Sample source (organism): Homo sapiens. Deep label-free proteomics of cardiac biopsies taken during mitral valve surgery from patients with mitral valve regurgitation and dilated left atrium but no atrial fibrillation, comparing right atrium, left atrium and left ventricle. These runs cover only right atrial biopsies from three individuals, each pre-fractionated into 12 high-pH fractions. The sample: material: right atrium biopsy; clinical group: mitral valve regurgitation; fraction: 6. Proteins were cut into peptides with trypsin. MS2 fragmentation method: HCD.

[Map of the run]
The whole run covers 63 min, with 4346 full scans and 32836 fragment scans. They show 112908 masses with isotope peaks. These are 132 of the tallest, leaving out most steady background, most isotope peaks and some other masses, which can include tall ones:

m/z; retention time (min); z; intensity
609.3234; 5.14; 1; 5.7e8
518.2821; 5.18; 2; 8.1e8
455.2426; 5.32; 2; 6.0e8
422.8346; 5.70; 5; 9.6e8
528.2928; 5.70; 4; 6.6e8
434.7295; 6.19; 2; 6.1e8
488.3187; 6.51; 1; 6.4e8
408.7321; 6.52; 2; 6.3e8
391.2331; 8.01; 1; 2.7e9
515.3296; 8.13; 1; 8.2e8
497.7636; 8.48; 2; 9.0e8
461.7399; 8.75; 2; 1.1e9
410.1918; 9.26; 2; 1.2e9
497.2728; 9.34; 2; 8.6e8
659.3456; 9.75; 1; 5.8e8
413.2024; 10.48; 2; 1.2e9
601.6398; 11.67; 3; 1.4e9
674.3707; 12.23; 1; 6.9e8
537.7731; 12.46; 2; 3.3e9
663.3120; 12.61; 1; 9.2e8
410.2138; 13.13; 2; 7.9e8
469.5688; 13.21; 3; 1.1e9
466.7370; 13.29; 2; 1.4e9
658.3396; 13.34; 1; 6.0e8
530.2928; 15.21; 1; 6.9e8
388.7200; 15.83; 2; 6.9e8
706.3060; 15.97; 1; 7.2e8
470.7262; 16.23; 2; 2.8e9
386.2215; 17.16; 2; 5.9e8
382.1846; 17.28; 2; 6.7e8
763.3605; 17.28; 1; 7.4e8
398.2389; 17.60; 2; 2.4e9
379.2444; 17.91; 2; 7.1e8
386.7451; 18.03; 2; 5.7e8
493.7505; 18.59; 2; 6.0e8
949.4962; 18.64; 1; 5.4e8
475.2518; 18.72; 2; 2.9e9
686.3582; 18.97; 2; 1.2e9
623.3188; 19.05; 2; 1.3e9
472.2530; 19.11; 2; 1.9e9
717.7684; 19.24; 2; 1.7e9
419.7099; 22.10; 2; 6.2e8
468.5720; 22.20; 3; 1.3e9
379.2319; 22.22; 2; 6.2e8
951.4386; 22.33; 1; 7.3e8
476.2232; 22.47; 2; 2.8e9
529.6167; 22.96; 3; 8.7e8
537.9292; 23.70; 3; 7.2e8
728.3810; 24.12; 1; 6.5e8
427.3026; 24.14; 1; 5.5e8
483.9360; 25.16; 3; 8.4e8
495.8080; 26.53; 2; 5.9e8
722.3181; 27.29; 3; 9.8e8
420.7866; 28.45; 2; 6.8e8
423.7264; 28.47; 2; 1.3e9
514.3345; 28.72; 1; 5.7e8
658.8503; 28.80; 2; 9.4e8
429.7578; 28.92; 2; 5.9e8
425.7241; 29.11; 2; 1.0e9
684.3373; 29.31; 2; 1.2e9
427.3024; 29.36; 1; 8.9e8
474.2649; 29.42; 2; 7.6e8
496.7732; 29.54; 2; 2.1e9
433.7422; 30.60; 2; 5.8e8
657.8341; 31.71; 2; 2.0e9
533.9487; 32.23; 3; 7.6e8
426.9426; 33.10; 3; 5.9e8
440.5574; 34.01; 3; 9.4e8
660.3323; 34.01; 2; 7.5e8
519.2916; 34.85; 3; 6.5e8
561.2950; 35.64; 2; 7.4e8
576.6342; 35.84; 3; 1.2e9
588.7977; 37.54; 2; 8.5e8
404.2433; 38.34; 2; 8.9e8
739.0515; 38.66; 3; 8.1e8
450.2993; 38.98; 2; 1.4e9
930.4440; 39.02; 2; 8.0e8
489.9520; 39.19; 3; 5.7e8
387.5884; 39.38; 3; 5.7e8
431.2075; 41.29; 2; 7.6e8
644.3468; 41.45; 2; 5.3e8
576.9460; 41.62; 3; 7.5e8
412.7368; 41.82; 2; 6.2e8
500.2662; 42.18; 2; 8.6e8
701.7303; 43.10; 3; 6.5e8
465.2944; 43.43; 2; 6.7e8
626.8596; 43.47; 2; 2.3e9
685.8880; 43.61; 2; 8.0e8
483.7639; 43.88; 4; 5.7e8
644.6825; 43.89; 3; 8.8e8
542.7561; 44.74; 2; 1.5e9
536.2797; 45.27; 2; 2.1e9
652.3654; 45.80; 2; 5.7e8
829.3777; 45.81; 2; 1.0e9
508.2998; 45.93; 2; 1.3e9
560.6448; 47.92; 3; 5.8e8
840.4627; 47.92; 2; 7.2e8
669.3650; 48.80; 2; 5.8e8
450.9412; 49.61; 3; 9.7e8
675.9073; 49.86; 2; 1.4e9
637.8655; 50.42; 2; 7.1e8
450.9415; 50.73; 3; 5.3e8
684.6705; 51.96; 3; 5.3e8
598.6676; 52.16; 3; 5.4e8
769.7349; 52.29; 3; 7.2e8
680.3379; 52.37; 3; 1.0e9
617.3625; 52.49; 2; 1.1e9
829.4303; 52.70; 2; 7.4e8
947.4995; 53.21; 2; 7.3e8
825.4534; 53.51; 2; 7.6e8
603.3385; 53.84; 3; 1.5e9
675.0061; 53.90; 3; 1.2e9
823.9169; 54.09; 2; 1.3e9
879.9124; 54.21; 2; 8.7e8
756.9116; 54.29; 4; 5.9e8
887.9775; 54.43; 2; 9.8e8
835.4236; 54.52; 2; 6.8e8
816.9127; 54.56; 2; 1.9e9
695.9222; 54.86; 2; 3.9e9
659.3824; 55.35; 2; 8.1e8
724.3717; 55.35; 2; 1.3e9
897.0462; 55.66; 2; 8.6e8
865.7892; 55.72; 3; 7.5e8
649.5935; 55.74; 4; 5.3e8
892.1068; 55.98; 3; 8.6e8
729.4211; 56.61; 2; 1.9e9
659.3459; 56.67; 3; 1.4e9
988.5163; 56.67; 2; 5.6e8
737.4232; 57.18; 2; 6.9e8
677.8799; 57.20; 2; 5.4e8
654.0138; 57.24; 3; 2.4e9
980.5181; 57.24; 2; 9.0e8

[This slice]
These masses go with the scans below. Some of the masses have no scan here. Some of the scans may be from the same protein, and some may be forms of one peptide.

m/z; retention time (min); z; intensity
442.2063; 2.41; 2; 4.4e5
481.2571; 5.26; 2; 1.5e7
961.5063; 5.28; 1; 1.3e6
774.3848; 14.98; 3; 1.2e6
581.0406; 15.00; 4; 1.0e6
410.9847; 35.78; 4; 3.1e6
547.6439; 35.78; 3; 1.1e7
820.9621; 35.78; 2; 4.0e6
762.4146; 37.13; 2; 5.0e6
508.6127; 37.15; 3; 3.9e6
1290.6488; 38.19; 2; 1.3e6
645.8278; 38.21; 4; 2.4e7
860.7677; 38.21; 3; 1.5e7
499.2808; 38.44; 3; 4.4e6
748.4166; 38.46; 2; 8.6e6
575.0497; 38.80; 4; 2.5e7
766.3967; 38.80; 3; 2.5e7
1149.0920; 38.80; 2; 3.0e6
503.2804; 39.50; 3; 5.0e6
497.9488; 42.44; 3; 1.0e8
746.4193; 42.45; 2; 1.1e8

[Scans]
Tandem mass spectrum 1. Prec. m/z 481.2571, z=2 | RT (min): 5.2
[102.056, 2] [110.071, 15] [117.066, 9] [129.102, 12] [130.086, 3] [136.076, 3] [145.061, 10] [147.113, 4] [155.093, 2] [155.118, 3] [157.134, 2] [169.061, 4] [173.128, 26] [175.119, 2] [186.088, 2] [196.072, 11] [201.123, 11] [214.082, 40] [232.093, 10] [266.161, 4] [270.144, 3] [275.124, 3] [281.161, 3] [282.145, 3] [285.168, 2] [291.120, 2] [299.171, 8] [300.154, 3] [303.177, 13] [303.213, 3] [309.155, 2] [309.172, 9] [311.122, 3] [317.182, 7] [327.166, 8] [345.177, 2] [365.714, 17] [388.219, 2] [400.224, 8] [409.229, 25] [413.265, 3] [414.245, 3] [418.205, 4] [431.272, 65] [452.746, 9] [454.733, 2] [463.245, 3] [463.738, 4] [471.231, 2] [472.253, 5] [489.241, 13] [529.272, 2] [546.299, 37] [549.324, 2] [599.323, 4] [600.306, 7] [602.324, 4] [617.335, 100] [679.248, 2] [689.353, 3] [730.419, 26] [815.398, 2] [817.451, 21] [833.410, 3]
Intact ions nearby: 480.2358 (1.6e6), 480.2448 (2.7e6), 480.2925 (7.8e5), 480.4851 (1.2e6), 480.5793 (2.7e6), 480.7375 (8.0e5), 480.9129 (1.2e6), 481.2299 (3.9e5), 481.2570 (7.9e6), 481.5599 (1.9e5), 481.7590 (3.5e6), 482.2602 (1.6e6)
Best hit: GSSLADQRK
How sure: 99%
Labelled peaks: a2 (117.066), y1-H2O (129.102), y1-NH3 (130.086), b2 (145.061), y1 (147.113), SL-CO internal (173.128), SL internal (201.123), b3-H2O (214.082), b3 (232.093), QR internal (285.168), LAD internal (300.154), y2 (303.213), y5²⁺ (309.172), a4 (317.182), b4-H2O (327.166), b4 (345.177), y6²⁺ (365.714), y7-H2O²⁺ (400.224), y7²⁺ (409.229), y3-H2O (413.265), y3-NH3 (414.245), y3 (431.272), y8²⁺ (452.746), ADQR internal (471.231), precursor-H2O²⁺ (472.253), y4-NH3 (529.272), y4 (546.299), y5-H2O (599.323), y5-NH3 (600.306), y5 (617.335), y6 (730.419), b8 (815.398), y7 (817.451)

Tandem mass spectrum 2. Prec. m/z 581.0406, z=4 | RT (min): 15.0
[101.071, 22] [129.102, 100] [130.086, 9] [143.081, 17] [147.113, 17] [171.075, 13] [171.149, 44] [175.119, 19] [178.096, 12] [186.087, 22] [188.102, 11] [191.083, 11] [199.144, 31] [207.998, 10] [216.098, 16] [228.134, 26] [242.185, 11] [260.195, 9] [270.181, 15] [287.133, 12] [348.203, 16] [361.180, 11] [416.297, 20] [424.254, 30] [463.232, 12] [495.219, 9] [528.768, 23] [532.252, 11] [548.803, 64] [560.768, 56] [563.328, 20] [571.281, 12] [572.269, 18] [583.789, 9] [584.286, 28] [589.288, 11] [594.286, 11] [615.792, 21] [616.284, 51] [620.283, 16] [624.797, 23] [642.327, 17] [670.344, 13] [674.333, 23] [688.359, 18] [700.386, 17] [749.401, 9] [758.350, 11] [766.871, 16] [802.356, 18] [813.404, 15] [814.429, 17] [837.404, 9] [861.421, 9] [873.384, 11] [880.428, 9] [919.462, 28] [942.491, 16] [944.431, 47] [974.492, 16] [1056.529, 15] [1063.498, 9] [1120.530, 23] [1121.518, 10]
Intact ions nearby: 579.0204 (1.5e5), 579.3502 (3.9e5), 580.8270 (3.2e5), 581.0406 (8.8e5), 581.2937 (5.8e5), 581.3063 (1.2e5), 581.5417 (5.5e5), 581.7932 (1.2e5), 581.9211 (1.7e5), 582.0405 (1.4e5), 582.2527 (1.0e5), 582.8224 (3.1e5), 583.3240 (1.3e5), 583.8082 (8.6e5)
Best hit: NTSKGTVTGQVQGPEDKVNSM[+15.9949]K
How sure: 99%
Labelled peaks: Imm-Q (101.071), y1-H2O (129.102), y1-NH3 (130.086), y1 (147.113), a2 (188.102), b2 (216.098), TGQ internal (287.133), y4 (495.219), b11-NH3²⁺ (528.768), y9²⁺ (532.252), y10²⁺ (560.768), b6-H2O (571.281), b6-NH3 (572.269), b6 (589.288), y5 (594.286), y11-H2O²⁺ (615.792), y11-NH3²⁺ (616.284), y11²⁺ (624.797), y12-CH4SO²⁺ (642.327), b7-H2O (670.344), y12²⁺ (674.333), b7 (688.359), y14-NH3²⁺ (758.350), y14²⁺ (766.871), y7 (837.404), b10 (974.492), b11-NH3 (1056.529), y9 (1063.498), y10 (1120.530)

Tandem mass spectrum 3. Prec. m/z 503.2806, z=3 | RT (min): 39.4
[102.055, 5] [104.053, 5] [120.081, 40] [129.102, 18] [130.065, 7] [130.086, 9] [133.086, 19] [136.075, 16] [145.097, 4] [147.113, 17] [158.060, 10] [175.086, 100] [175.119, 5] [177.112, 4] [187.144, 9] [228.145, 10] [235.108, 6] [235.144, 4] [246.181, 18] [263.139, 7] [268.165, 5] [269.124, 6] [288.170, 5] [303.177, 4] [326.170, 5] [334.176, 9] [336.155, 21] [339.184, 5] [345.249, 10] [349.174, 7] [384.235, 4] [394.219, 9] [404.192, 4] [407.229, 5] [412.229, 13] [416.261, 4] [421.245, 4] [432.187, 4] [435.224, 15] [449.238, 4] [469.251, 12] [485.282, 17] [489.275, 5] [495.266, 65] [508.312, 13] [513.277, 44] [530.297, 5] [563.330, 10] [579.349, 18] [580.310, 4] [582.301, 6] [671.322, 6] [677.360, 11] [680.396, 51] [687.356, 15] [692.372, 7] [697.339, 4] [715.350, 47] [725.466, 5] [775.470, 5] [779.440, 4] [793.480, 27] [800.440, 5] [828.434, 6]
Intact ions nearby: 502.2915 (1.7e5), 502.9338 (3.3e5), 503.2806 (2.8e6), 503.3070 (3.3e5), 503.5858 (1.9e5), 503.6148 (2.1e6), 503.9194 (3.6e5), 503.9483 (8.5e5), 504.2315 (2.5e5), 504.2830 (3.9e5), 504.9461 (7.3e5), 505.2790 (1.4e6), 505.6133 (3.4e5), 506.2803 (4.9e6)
Best hit: RAPSTW[+15.9949]LTAYVVK
How sure: 90%
Labelled peaks: y1-H2O (129.102), y1-NH3 (130.086), Imm-Y (136.075), y1 (147.113), b2 (228.145), AY internal (235.108), YV-CO internal (235.144), y2 (246.181), YV internal (263.139), AYV internal (334.176), TAY internal (336.155), y3 (345.249), b6-H2O²⁺ (349.174), a4 (384.235), b4-H2O (394.219), b4 (412.229), TAYV internal (435.224), LTAY internal (449.238), a5 (485.282), y8-H2O²⁺ (489.275), b5-H2O (495.266), y4 (508.312), b5 (513.277), y5 (579.349), b10²⁺ (582.301), y6 (680.396), a6 (687.356), b6-H2O (697.339), b6 (715.350), y7-H2O (775.470), y7 (793.480), a7 (800.440), b7 (828.434)

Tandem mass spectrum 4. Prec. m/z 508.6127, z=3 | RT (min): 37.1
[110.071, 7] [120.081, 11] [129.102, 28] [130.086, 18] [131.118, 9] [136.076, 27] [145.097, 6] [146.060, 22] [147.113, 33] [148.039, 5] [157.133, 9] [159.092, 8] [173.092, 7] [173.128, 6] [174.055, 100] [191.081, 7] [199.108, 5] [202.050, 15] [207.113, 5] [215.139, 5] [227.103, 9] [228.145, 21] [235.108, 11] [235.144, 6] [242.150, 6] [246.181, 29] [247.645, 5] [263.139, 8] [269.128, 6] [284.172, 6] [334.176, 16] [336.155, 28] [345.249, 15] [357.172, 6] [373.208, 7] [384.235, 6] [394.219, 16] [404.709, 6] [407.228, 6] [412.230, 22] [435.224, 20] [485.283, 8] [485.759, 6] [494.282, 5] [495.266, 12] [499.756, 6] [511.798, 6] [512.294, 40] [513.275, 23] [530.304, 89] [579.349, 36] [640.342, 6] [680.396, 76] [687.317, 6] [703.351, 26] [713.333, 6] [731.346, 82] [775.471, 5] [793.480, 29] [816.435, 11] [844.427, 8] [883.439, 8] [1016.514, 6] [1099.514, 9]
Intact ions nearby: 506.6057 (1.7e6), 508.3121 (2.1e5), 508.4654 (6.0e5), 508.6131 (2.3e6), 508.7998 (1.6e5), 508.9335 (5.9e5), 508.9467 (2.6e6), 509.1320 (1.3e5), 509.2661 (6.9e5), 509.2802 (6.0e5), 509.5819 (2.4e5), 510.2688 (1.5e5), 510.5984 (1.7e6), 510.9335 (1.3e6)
Relative to scan 3, this peptide measures about 16.00 Da heavier. The peaks in common include scan 3's b4, b5, y1, y2, y3, y5, y6 and y7. Shifted by that mass: that scan's b6 to 731.346, b7 to 844.427.
Best hit: RAPSTW[+31.9898]LTAYVVK
How sure: 90%
Labelled peaks: y1-H2O (129.102), y1-NH3 (130.086), Imm-Y (136.076), TA-CO internal (145.097), y1 (147.113), Imm-W (159.092), TA internal (173.092), y3²⁺ (173.128), AY-CO internal (207.113), LT internal (215.139), b2 (228.145), AY internal (235.108), YV-CO internal (235.144), y2 (246.181), YV internal (263.139), AYV internal (334.176), TAY internal (336.155), y3 (345.249), b6-H2O²⁺ (357.172), a4 (384.235), b4-H2O (394.219), b4 (412.230), TAYV internal (435.224), a5 (485.283), b5-H2O (495.266), b9-H2O²⁺ (499.756), b5 (513.275), y5 (579.349), y6 (680.396), a6 (703.351), b6-H2O (713.333), b6 (731.346), y7-H2O (775.471), y7 (793.480), a7 (816.435), b7 (844.427), b9 (1016.514)

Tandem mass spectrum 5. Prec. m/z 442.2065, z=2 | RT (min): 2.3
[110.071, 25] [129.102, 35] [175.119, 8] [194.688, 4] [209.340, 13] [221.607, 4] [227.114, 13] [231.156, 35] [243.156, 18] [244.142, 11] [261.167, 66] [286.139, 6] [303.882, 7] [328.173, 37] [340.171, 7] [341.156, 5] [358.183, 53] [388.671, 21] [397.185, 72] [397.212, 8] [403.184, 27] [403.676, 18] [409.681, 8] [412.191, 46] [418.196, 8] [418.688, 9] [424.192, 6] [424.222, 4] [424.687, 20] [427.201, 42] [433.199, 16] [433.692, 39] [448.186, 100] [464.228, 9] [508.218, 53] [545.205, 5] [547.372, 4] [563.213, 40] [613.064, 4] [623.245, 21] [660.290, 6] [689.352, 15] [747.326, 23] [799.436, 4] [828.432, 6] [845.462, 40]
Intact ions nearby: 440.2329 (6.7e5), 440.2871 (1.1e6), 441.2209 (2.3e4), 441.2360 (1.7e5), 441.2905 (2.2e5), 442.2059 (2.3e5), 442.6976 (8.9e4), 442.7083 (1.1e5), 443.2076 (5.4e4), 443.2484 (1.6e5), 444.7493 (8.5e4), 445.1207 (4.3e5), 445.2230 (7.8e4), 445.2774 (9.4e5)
Best hit: not identified

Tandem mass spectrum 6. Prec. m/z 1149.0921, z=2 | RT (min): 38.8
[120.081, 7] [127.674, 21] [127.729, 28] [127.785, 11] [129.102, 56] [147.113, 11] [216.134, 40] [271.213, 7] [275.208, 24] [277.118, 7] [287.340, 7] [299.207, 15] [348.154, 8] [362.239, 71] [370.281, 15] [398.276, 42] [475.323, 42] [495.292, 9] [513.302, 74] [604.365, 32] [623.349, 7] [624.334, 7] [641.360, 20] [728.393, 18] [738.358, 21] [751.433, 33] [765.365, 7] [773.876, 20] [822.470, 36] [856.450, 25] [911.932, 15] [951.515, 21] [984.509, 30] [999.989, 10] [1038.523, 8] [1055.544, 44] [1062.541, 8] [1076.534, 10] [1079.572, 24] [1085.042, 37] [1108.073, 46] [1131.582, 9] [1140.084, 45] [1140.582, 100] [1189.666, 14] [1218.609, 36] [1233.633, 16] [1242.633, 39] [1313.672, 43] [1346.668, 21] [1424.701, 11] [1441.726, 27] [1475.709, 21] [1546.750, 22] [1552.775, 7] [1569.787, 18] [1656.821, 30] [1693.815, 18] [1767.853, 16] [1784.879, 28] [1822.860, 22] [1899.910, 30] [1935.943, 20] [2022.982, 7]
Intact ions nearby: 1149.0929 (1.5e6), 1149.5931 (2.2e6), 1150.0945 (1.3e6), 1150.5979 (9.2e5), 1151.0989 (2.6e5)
Best hit: KGIVDQSQQAYQEAFEISKK
How sure: 99%
Labelled peaks: Imm-F (120.081), y1-H2O (129.102), y1 (147.113), SK internal (216.134), a3 (271.213), y2 (275.208), FE internal (277.118), b3 (299.207), EAF internal (348.154), y3 (362.239), a4 (370.281), b4 (398.276), y4 (475.323), b5-H2O (495.292), b5 (513.302), y5 (604.365), b6-H2O (623.349), b6-NH3 (624.334), b6 (641.360), b7 (728.393), b13²⁺ (738.358), y6 (751.433), b14-NH3²⁺ (765.365), b14²⁺ (773.876), y7 (822.470), b8 (856.450), b16²⁺ (911.932), y8 (951.515), b9 (984.509), y17²⁺ (999.989), b10-NH3 (1038.523), b10 (1055.544), y9-NH3 (1062.541), y19-NH3²⁺ (1076.534), y9 (1079.572), y19²⁺ (1085.042), precursor-H2O²⁺ (1140.084), precursor-NH3²⁺ (1140.582), b11 (1218.609), y10 (1242.633), y11 (1313.672), b12 (1346.668), y12-NH3 (1424.701), y12 (1441.726), b13 (1475.709), b14 (1546.750), y13-NH3 (1552.775), y13 (1569.787), y14 (1656.821), b15 (1693.815), y15-NH3 (1767.853), y15 (1784.879), b16 (1822.860), y16 (1899.910), b17 (1935.943), b18 (2022.982)

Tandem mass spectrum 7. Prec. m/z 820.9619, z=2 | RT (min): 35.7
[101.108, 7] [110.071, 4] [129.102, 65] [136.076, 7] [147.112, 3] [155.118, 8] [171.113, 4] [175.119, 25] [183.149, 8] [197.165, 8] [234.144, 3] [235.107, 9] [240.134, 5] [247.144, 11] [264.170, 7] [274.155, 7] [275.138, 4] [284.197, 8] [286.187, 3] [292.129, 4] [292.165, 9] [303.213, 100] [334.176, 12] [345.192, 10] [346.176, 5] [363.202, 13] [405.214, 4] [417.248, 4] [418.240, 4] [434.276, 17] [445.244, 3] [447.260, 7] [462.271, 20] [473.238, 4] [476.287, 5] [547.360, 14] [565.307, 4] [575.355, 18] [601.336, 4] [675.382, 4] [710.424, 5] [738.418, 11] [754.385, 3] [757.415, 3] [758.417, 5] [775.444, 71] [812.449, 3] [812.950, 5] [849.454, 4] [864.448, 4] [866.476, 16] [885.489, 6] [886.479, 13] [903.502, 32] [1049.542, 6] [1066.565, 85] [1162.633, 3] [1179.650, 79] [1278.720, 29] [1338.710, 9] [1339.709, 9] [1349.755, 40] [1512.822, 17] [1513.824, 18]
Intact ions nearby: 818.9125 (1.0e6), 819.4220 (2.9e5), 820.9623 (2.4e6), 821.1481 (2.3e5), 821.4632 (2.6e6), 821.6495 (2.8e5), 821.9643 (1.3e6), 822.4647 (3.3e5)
Best hit: KYAVLYQPLFDKR
How sure: 99%
Labelled peaks: a1 (101.108), Imm-Y (136.076), AV internal (171.113), y1 (175.119), YA internal (235.107), a2 (264.170), b2-H2O (274.155), b2-NH3 (275.138), AVL internal (284.197), y2-NH3 (286.187), YQ internal (292.129), b2 (292.165), y2 (303.213), YAV internal (334.176), b3-H2O (345.192), b3-NH3 (346.176), b3 (363.202), LYQ internal (405.214), y3 (418.240), a4 (434.276), b4-NH3 (445.244), YAVL internal (447.260), b4 (462.271), PLFD internal (473.238), a5 (547.360), y4 (565.307), b5 (575.355), PLFDK internal (601.336), y11²⁺ (675.382), a6 (710.424), b6 (738.418), y6-NH3 (758.417), y6 (775.444), precursor-NH3²⁺ (812.449), precursor-NH3²⁺ iso1 (812.950), b7-NH3 (849.454), b7 (866.476), y7-H2O (885.489), y7-NH3 (886.479), y7 (903.502), y8-NH3 (1049.542), y8 (1066.565), y9-NH3 (1162.633), y9 (1179.650), y10 (1278.720), b11 (1338.710), b11 iso1 (1339.709), y11 (1349.755), y12 (1512.822), y12 iso1 (1513.824)

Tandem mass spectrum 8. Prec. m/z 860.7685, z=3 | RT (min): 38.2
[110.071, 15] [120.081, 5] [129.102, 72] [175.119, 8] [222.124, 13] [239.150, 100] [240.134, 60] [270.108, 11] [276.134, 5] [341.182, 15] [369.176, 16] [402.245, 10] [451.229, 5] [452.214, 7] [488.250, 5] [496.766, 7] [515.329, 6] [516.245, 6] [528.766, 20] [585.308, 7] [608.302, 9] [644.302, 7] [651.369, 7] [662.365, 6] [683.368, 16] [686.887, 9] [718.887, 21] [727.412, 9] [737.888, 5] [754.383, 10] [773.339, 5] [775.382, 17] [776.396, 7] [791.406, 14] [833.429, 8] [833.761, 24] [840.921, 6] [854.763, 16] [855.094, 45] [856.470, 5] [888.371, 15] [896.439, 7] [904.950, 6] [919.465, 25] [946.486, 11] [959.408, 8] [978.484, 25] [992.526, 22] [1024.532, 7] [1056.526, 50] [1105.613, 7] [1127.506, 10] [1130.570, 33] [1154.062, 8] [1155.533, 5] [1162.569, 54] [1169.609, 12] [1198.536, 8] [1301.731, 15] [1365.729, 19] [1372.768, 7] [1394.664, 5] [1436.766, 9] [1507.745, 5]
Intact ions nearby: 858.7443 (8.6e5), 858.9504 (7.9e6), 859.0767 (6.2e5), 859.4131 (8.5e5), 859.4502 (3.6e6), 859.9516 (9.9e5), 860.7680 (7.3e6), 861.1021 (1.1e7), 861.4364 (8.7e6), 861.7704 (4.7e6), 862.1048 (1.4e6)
Best hit: QKPDGVFQEDAPVIHQEM[+15.9949]IGGLR
How sure: 99%
Labelled peaks: Imm-H (110.071), b2-H2O²⁺ (120.081), y1 (175.119), b2-H2O (239.150), b2-NH3 (240.134), PDG internal (270.108), FQ internal (276.134), KPD internal (341.182), PDGV internal (369.176), y4 (402.245), b4-H2O (451.229), b4-NH3 (452.214), y9-CH4SO²⁺ (496.766), y5 (515.329), PDGVF internal (516.245), y9²⁺ (528.766), y10²⁺ (585.308), b6-NH3 (608.302), PDGVFQ internal (644.302), y12-CH4SO²⁺ (651.369), y6 (662.365), y12²⁺ (683.368), y13-CH4SO²⁺ (686.887), y13²⁺ (718.887), y7-CH4SO (727.412), b7-H2O (754.383), y21³⁺ (775.382), y14²⁺ (776.396), y7 (791.406), y15²⁺ (840.921), precursor-H2O³⁺ (854.763), precursor-NH3³⁺ (855.094), y16-NH3²⁺ (896.439), y16²⁺ (904.950), y8 (919.465), y17-CH4SO²⁺ (946.486), y17²⁺ (978.484), y9-CH4SO (992.526), y9 (1056.526), y10-CH4SO (1105.613), b10-NH3 (1127.506), y21-CH4SO²⁺ (1130.570), y21-NH3²⁺ (1154.062), y21²⁺ (1162.569), y10 (1169.609), b11-NH3 (1198.536), y12-CH4SO (1301.731), y12 (1365.729), y13-CH4SO (1372.768), b13-NH3 (1394.664), y13 (1436.766), b14-NH3 (1507.745)

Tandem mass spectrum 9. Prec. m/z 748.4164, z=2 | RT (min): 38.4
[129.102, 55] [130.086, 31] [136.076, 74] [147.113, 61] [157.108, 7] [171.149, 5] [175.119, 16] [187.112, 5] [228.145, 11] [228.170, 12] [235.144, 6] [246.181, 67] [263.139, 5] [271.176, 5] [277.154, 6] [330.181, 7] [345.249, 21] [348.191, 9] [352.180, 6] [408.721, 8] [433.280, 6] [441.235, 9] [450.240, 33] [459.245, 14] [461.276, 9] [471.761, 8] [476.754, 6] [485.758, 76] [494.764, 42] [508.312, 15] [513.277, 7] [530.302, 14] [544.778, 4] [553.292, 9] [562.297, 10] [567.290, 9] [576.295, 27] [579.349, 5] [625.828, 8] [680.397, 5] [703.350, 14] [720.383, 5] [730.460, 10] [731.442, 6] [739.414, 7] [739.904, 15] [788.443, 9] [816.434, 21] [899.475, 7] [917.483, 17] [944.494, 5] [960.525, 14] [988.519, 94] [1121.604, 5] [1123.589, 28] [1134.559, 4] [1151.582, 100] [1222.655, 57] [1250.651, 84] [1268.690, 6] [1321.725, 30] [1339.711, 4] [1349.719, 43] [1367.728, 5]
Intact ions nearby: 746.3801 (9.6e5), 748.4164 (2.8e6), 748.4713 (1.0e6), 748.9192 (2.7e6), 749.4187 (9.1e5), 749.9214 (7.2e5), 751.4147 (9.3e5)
Relative to scan 3, this peptide measures about 12.00 Da lighter. Recurring here: that scan's b2, b5, y1, y2, y3, y4, y5 and y6. Moved by the same mass, divided by the ion's charge: that scan's b6 to 703.350, b7 to 816.434, b10²⁺ to 576.295.
Best hit: RAPSTW[+3.9949]LTAYVVK
How sure: 90%
Labelled peaks: y1-H2O (129.102), y1-NH3 (130.086), Imm-Y (136.076), y1 (147.113), b2 (228.145), y2-H2O (228.170), YV-CO internal (235.144), y2 (246.181), YV internal (263.139), y3 (345.249), b6²⁺ (352.180), b7²⁺ (408.721), b8-H2O²⁺ (450.240), b8²⁺ (459.245), b9-H2O²⁺ (485.758), b9²⁺ (494.764), y4 (508.312), b5 (513.277), b10-H2O²⁺ (567.290), b10²⁺ (576.295), y5 (579.349), b11²⁺ (625.828), y6 (680.397), b6 (703.350), precursor-H2O²⁺ (739.414), precursor-NH3²⁺ (739.904), a7 (788.443), b7 (816.434), b8-H2O (899.475), b8 (917.483), a9 (960.525), b9 (988.519), a10 (1123.589), b10-NH3 (1134.559), b10 (1151.582), a11 (1222.655), b11 (1250.651), y11 (1268.690), a12 (1321.725), b12 (1349.719)

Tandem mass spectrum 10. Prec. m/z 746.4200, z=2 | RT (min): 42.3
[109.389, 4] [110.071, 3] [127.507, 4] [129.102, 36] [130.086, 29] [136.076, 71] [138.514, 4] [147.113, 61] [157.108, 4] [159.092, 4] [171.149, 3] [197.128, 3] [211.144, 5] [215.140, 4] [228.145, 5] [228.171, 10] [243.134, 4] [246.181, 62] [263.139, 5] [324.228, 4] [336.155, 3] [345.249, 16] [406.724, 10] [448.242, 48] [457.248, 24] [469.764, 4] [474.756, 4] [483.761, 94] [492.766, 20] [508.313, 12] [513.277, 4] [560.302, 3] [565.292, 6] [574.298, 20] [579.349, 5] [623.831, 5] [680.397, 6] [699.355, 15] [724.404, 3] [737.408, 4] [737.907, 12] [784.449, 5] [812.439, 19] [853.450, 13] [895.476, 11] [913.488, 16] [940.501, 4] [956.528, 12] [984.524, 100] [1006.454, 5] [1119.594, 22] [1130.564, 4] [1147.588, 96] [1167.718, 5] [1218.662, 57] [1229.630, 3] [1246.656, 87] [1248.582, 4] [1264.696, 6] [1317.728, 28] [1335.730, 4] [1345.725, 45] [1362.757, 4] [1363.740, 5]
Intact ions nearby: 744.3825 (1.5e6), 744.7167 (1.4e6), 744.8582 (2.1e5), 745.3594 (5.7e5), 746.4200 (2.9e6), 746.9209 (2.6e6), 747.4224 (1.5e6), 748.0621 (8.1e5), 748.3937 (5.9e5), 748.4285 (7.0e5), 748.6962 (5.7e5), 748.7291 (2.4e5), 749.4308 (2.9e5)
Against scan 9, the neutral mass is about 3.99 Da lighter. Shared peaks include that scan's b2, b5, y1, y2, y3, y4, y5 and y6. Moved by the same mass, divided by the ion's charge: scan 9's b6 to 699.355, b7 to 812.439, b7²⁺ to 406.724, b8 to 913.488, b8²⁺ to 457.248.
Best hit: RAPSTWLTAYVVK
How sure: 99%
Labelled peaks: y1-H2O (129.102), y1-NH3 (130.086), Imm-Y (136.076), y1 (147.113), Imm-W (159.092), LT-H2O internal (197.128), LT internal (215.140), b2 (228.145), y2-H2O (228.171), y2 (246.181), YV internal (263.139), TAY internal (336.155), y3 (345.249), b7²⁺ (406.724), b8-H2O²⁺ (448.242), b8²⁺ (457.248), b9-H2O²⁺ (483.761), b9²⁺ (492.766), y4 (508.313), b5 (513.277), b10-H2O²⁺ (565.292), b10²⁺ (574.298), y5 (579.349), b11²⁺ (623.831), y6 (680.397), b6 (699.355), precursor-H2O²⁺ (737.408), precursor-NH3²⁺ (737.907), a7 (784.449), b7 (812.439), b8-H2O (895.476), b8 (913.488), a9 (956.528), b9 (984.524), a10 (1119.594), b10-NH3 (1130.564), b10 (1147.588), a11 (1218.662), b11-NH3 (1229.630), b11 (1246.656), y11 (1264.696), y12-H2O (1317.728), y12 (1335.730), b12 (1345.725)

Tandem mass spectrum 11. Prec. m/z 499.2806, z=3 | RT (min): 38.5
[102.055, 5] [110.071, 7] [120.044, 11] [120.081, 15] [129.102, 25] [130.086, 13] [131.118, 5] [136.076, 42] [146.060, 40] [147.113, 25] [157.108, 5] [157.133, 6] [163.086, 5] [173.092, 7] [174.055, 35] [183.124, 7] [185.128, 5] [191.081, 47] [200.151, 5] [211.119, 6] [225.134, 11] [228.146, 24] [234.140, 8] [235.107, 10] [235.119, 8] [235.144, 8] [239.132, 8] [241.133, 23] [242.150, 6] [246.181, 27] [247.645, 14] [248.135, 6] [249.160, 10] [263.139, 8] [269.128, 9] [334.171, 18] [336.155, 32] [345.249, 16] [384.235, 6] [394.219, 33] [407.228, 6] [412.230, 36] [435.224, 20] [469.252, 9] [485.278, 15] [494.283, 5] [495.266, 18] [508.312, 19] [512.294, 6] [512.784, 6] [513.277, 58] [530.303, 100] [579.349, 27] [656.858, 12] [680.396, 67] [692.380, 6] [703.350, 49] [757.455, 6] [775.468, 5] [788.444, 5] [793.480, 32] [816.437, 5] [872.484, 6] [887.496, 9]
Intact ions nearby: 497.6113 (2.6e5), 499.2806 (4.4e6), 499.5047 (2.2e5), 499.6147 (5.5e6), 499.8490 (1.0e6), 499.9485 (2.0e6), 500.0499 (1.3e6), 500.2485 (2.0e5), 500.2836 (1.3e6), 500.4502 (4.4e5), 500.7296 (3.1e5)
The same neutral mass as scan 9, at another charge and at about the same time. Recurring here: scan 9's b6, b7, y1, y2, y3, y4, y5 and y6.
Best hit: RAPSTW[+3.9949]LTAYVVK
How sure: 90%
Labelled peaks: y1-H2O (129.102), y1-NH3 (130.086), Imm-Y (136.076), y1 (147.113), TA internal (173.092), a2 (200.151), b2-NH3 (211.119), b2 (228.146), AY internal (235.107), YV-CO internal (235.144), y2 (246.181), b5-H2O²⁺ (248.135), YV internal (263.139), TAY internal (336.155), y3 (345.249), a4 (384.235), b4-H2O (394.219), b4 (412.230), TAYV internal (435.224), b5-H2O (495.266), y4 (508.312), b5 (513.277), y5 (579.349), y6 (680.396), b6 (703.350), y7-H2O (775.468), a7 (788.444), y7 (793.480), b7 (816.437)

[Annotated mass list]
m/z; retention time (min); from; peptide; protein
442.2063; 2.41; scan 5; not assigned; -
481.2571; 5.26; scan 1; GSSLADQRK; TOM1
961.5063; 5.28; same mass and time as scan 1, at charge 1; GSSLADQRK; TOM1
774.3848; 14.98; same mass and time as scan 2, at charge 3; NTSKGTVTGQVQGPEDKVNSM[+15.9949]K; ACYP2
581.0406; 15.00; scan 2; NTSKGTVTGQVQGPEDKVNSM[+15.9949]K; ACYP2
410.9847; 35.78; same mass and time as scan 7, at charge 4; KYAVLYQPLFDKR; NAP1L1
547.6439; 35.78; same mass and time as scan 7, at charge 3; KYAVLYQPLFDKR; NAP1L1
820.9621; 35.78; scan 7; KYAVLYQPLFDKR; NAP1L1
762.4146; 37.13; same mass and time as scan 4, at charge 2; RAPSTW[+31.9898]LTAYVVK; C3
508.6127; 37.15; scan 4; RAPSTW[+31.9898]LTAYVVK; C3
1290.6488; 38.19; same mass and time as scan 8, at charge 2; QKPDGVFQEDAPVIHQEM[+15.9949]IGGLR; C3
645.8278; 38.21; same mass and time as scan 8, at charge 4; QKPDGVFQEDAPVIHQEM[+15.9949]IGGLR; C3
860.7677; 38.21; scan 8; QKPDGVFQEDAPVIHQEM[+15.9949]IGGLR; C3
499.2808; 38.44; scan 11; RAPSTW[+3.9949]LTAYVVK; C3
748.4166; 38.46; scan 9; RAPSTW[+3.9949]LTAYVVK; C3
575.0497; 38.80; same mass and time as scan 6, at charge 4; KGIVDQSQQAYQEAFEISKK; YWHAZ
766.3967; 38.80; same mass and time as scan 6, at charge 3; KGIVDQSQQAYQEAFEISKK; YWHAZ
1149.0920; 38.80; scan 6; KGIVDQSQQAYQEAFEISKK; YWHAZ
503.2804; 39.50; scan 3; RAPSTW[+15.9949]LTAYVVK; C3
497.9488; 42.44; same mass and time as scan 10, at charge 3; RAPSTWLTAYVVK; C3
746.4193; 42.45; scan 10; RAPSTWLTAYVVK; C3

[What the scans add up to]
- Scans 3, 4, 8, 9, 10 and 11: 2 peptides of Complement C3 (C3, P01024). These scans cover residues 1072-1084 and 1112-1134 of its 1663 residues.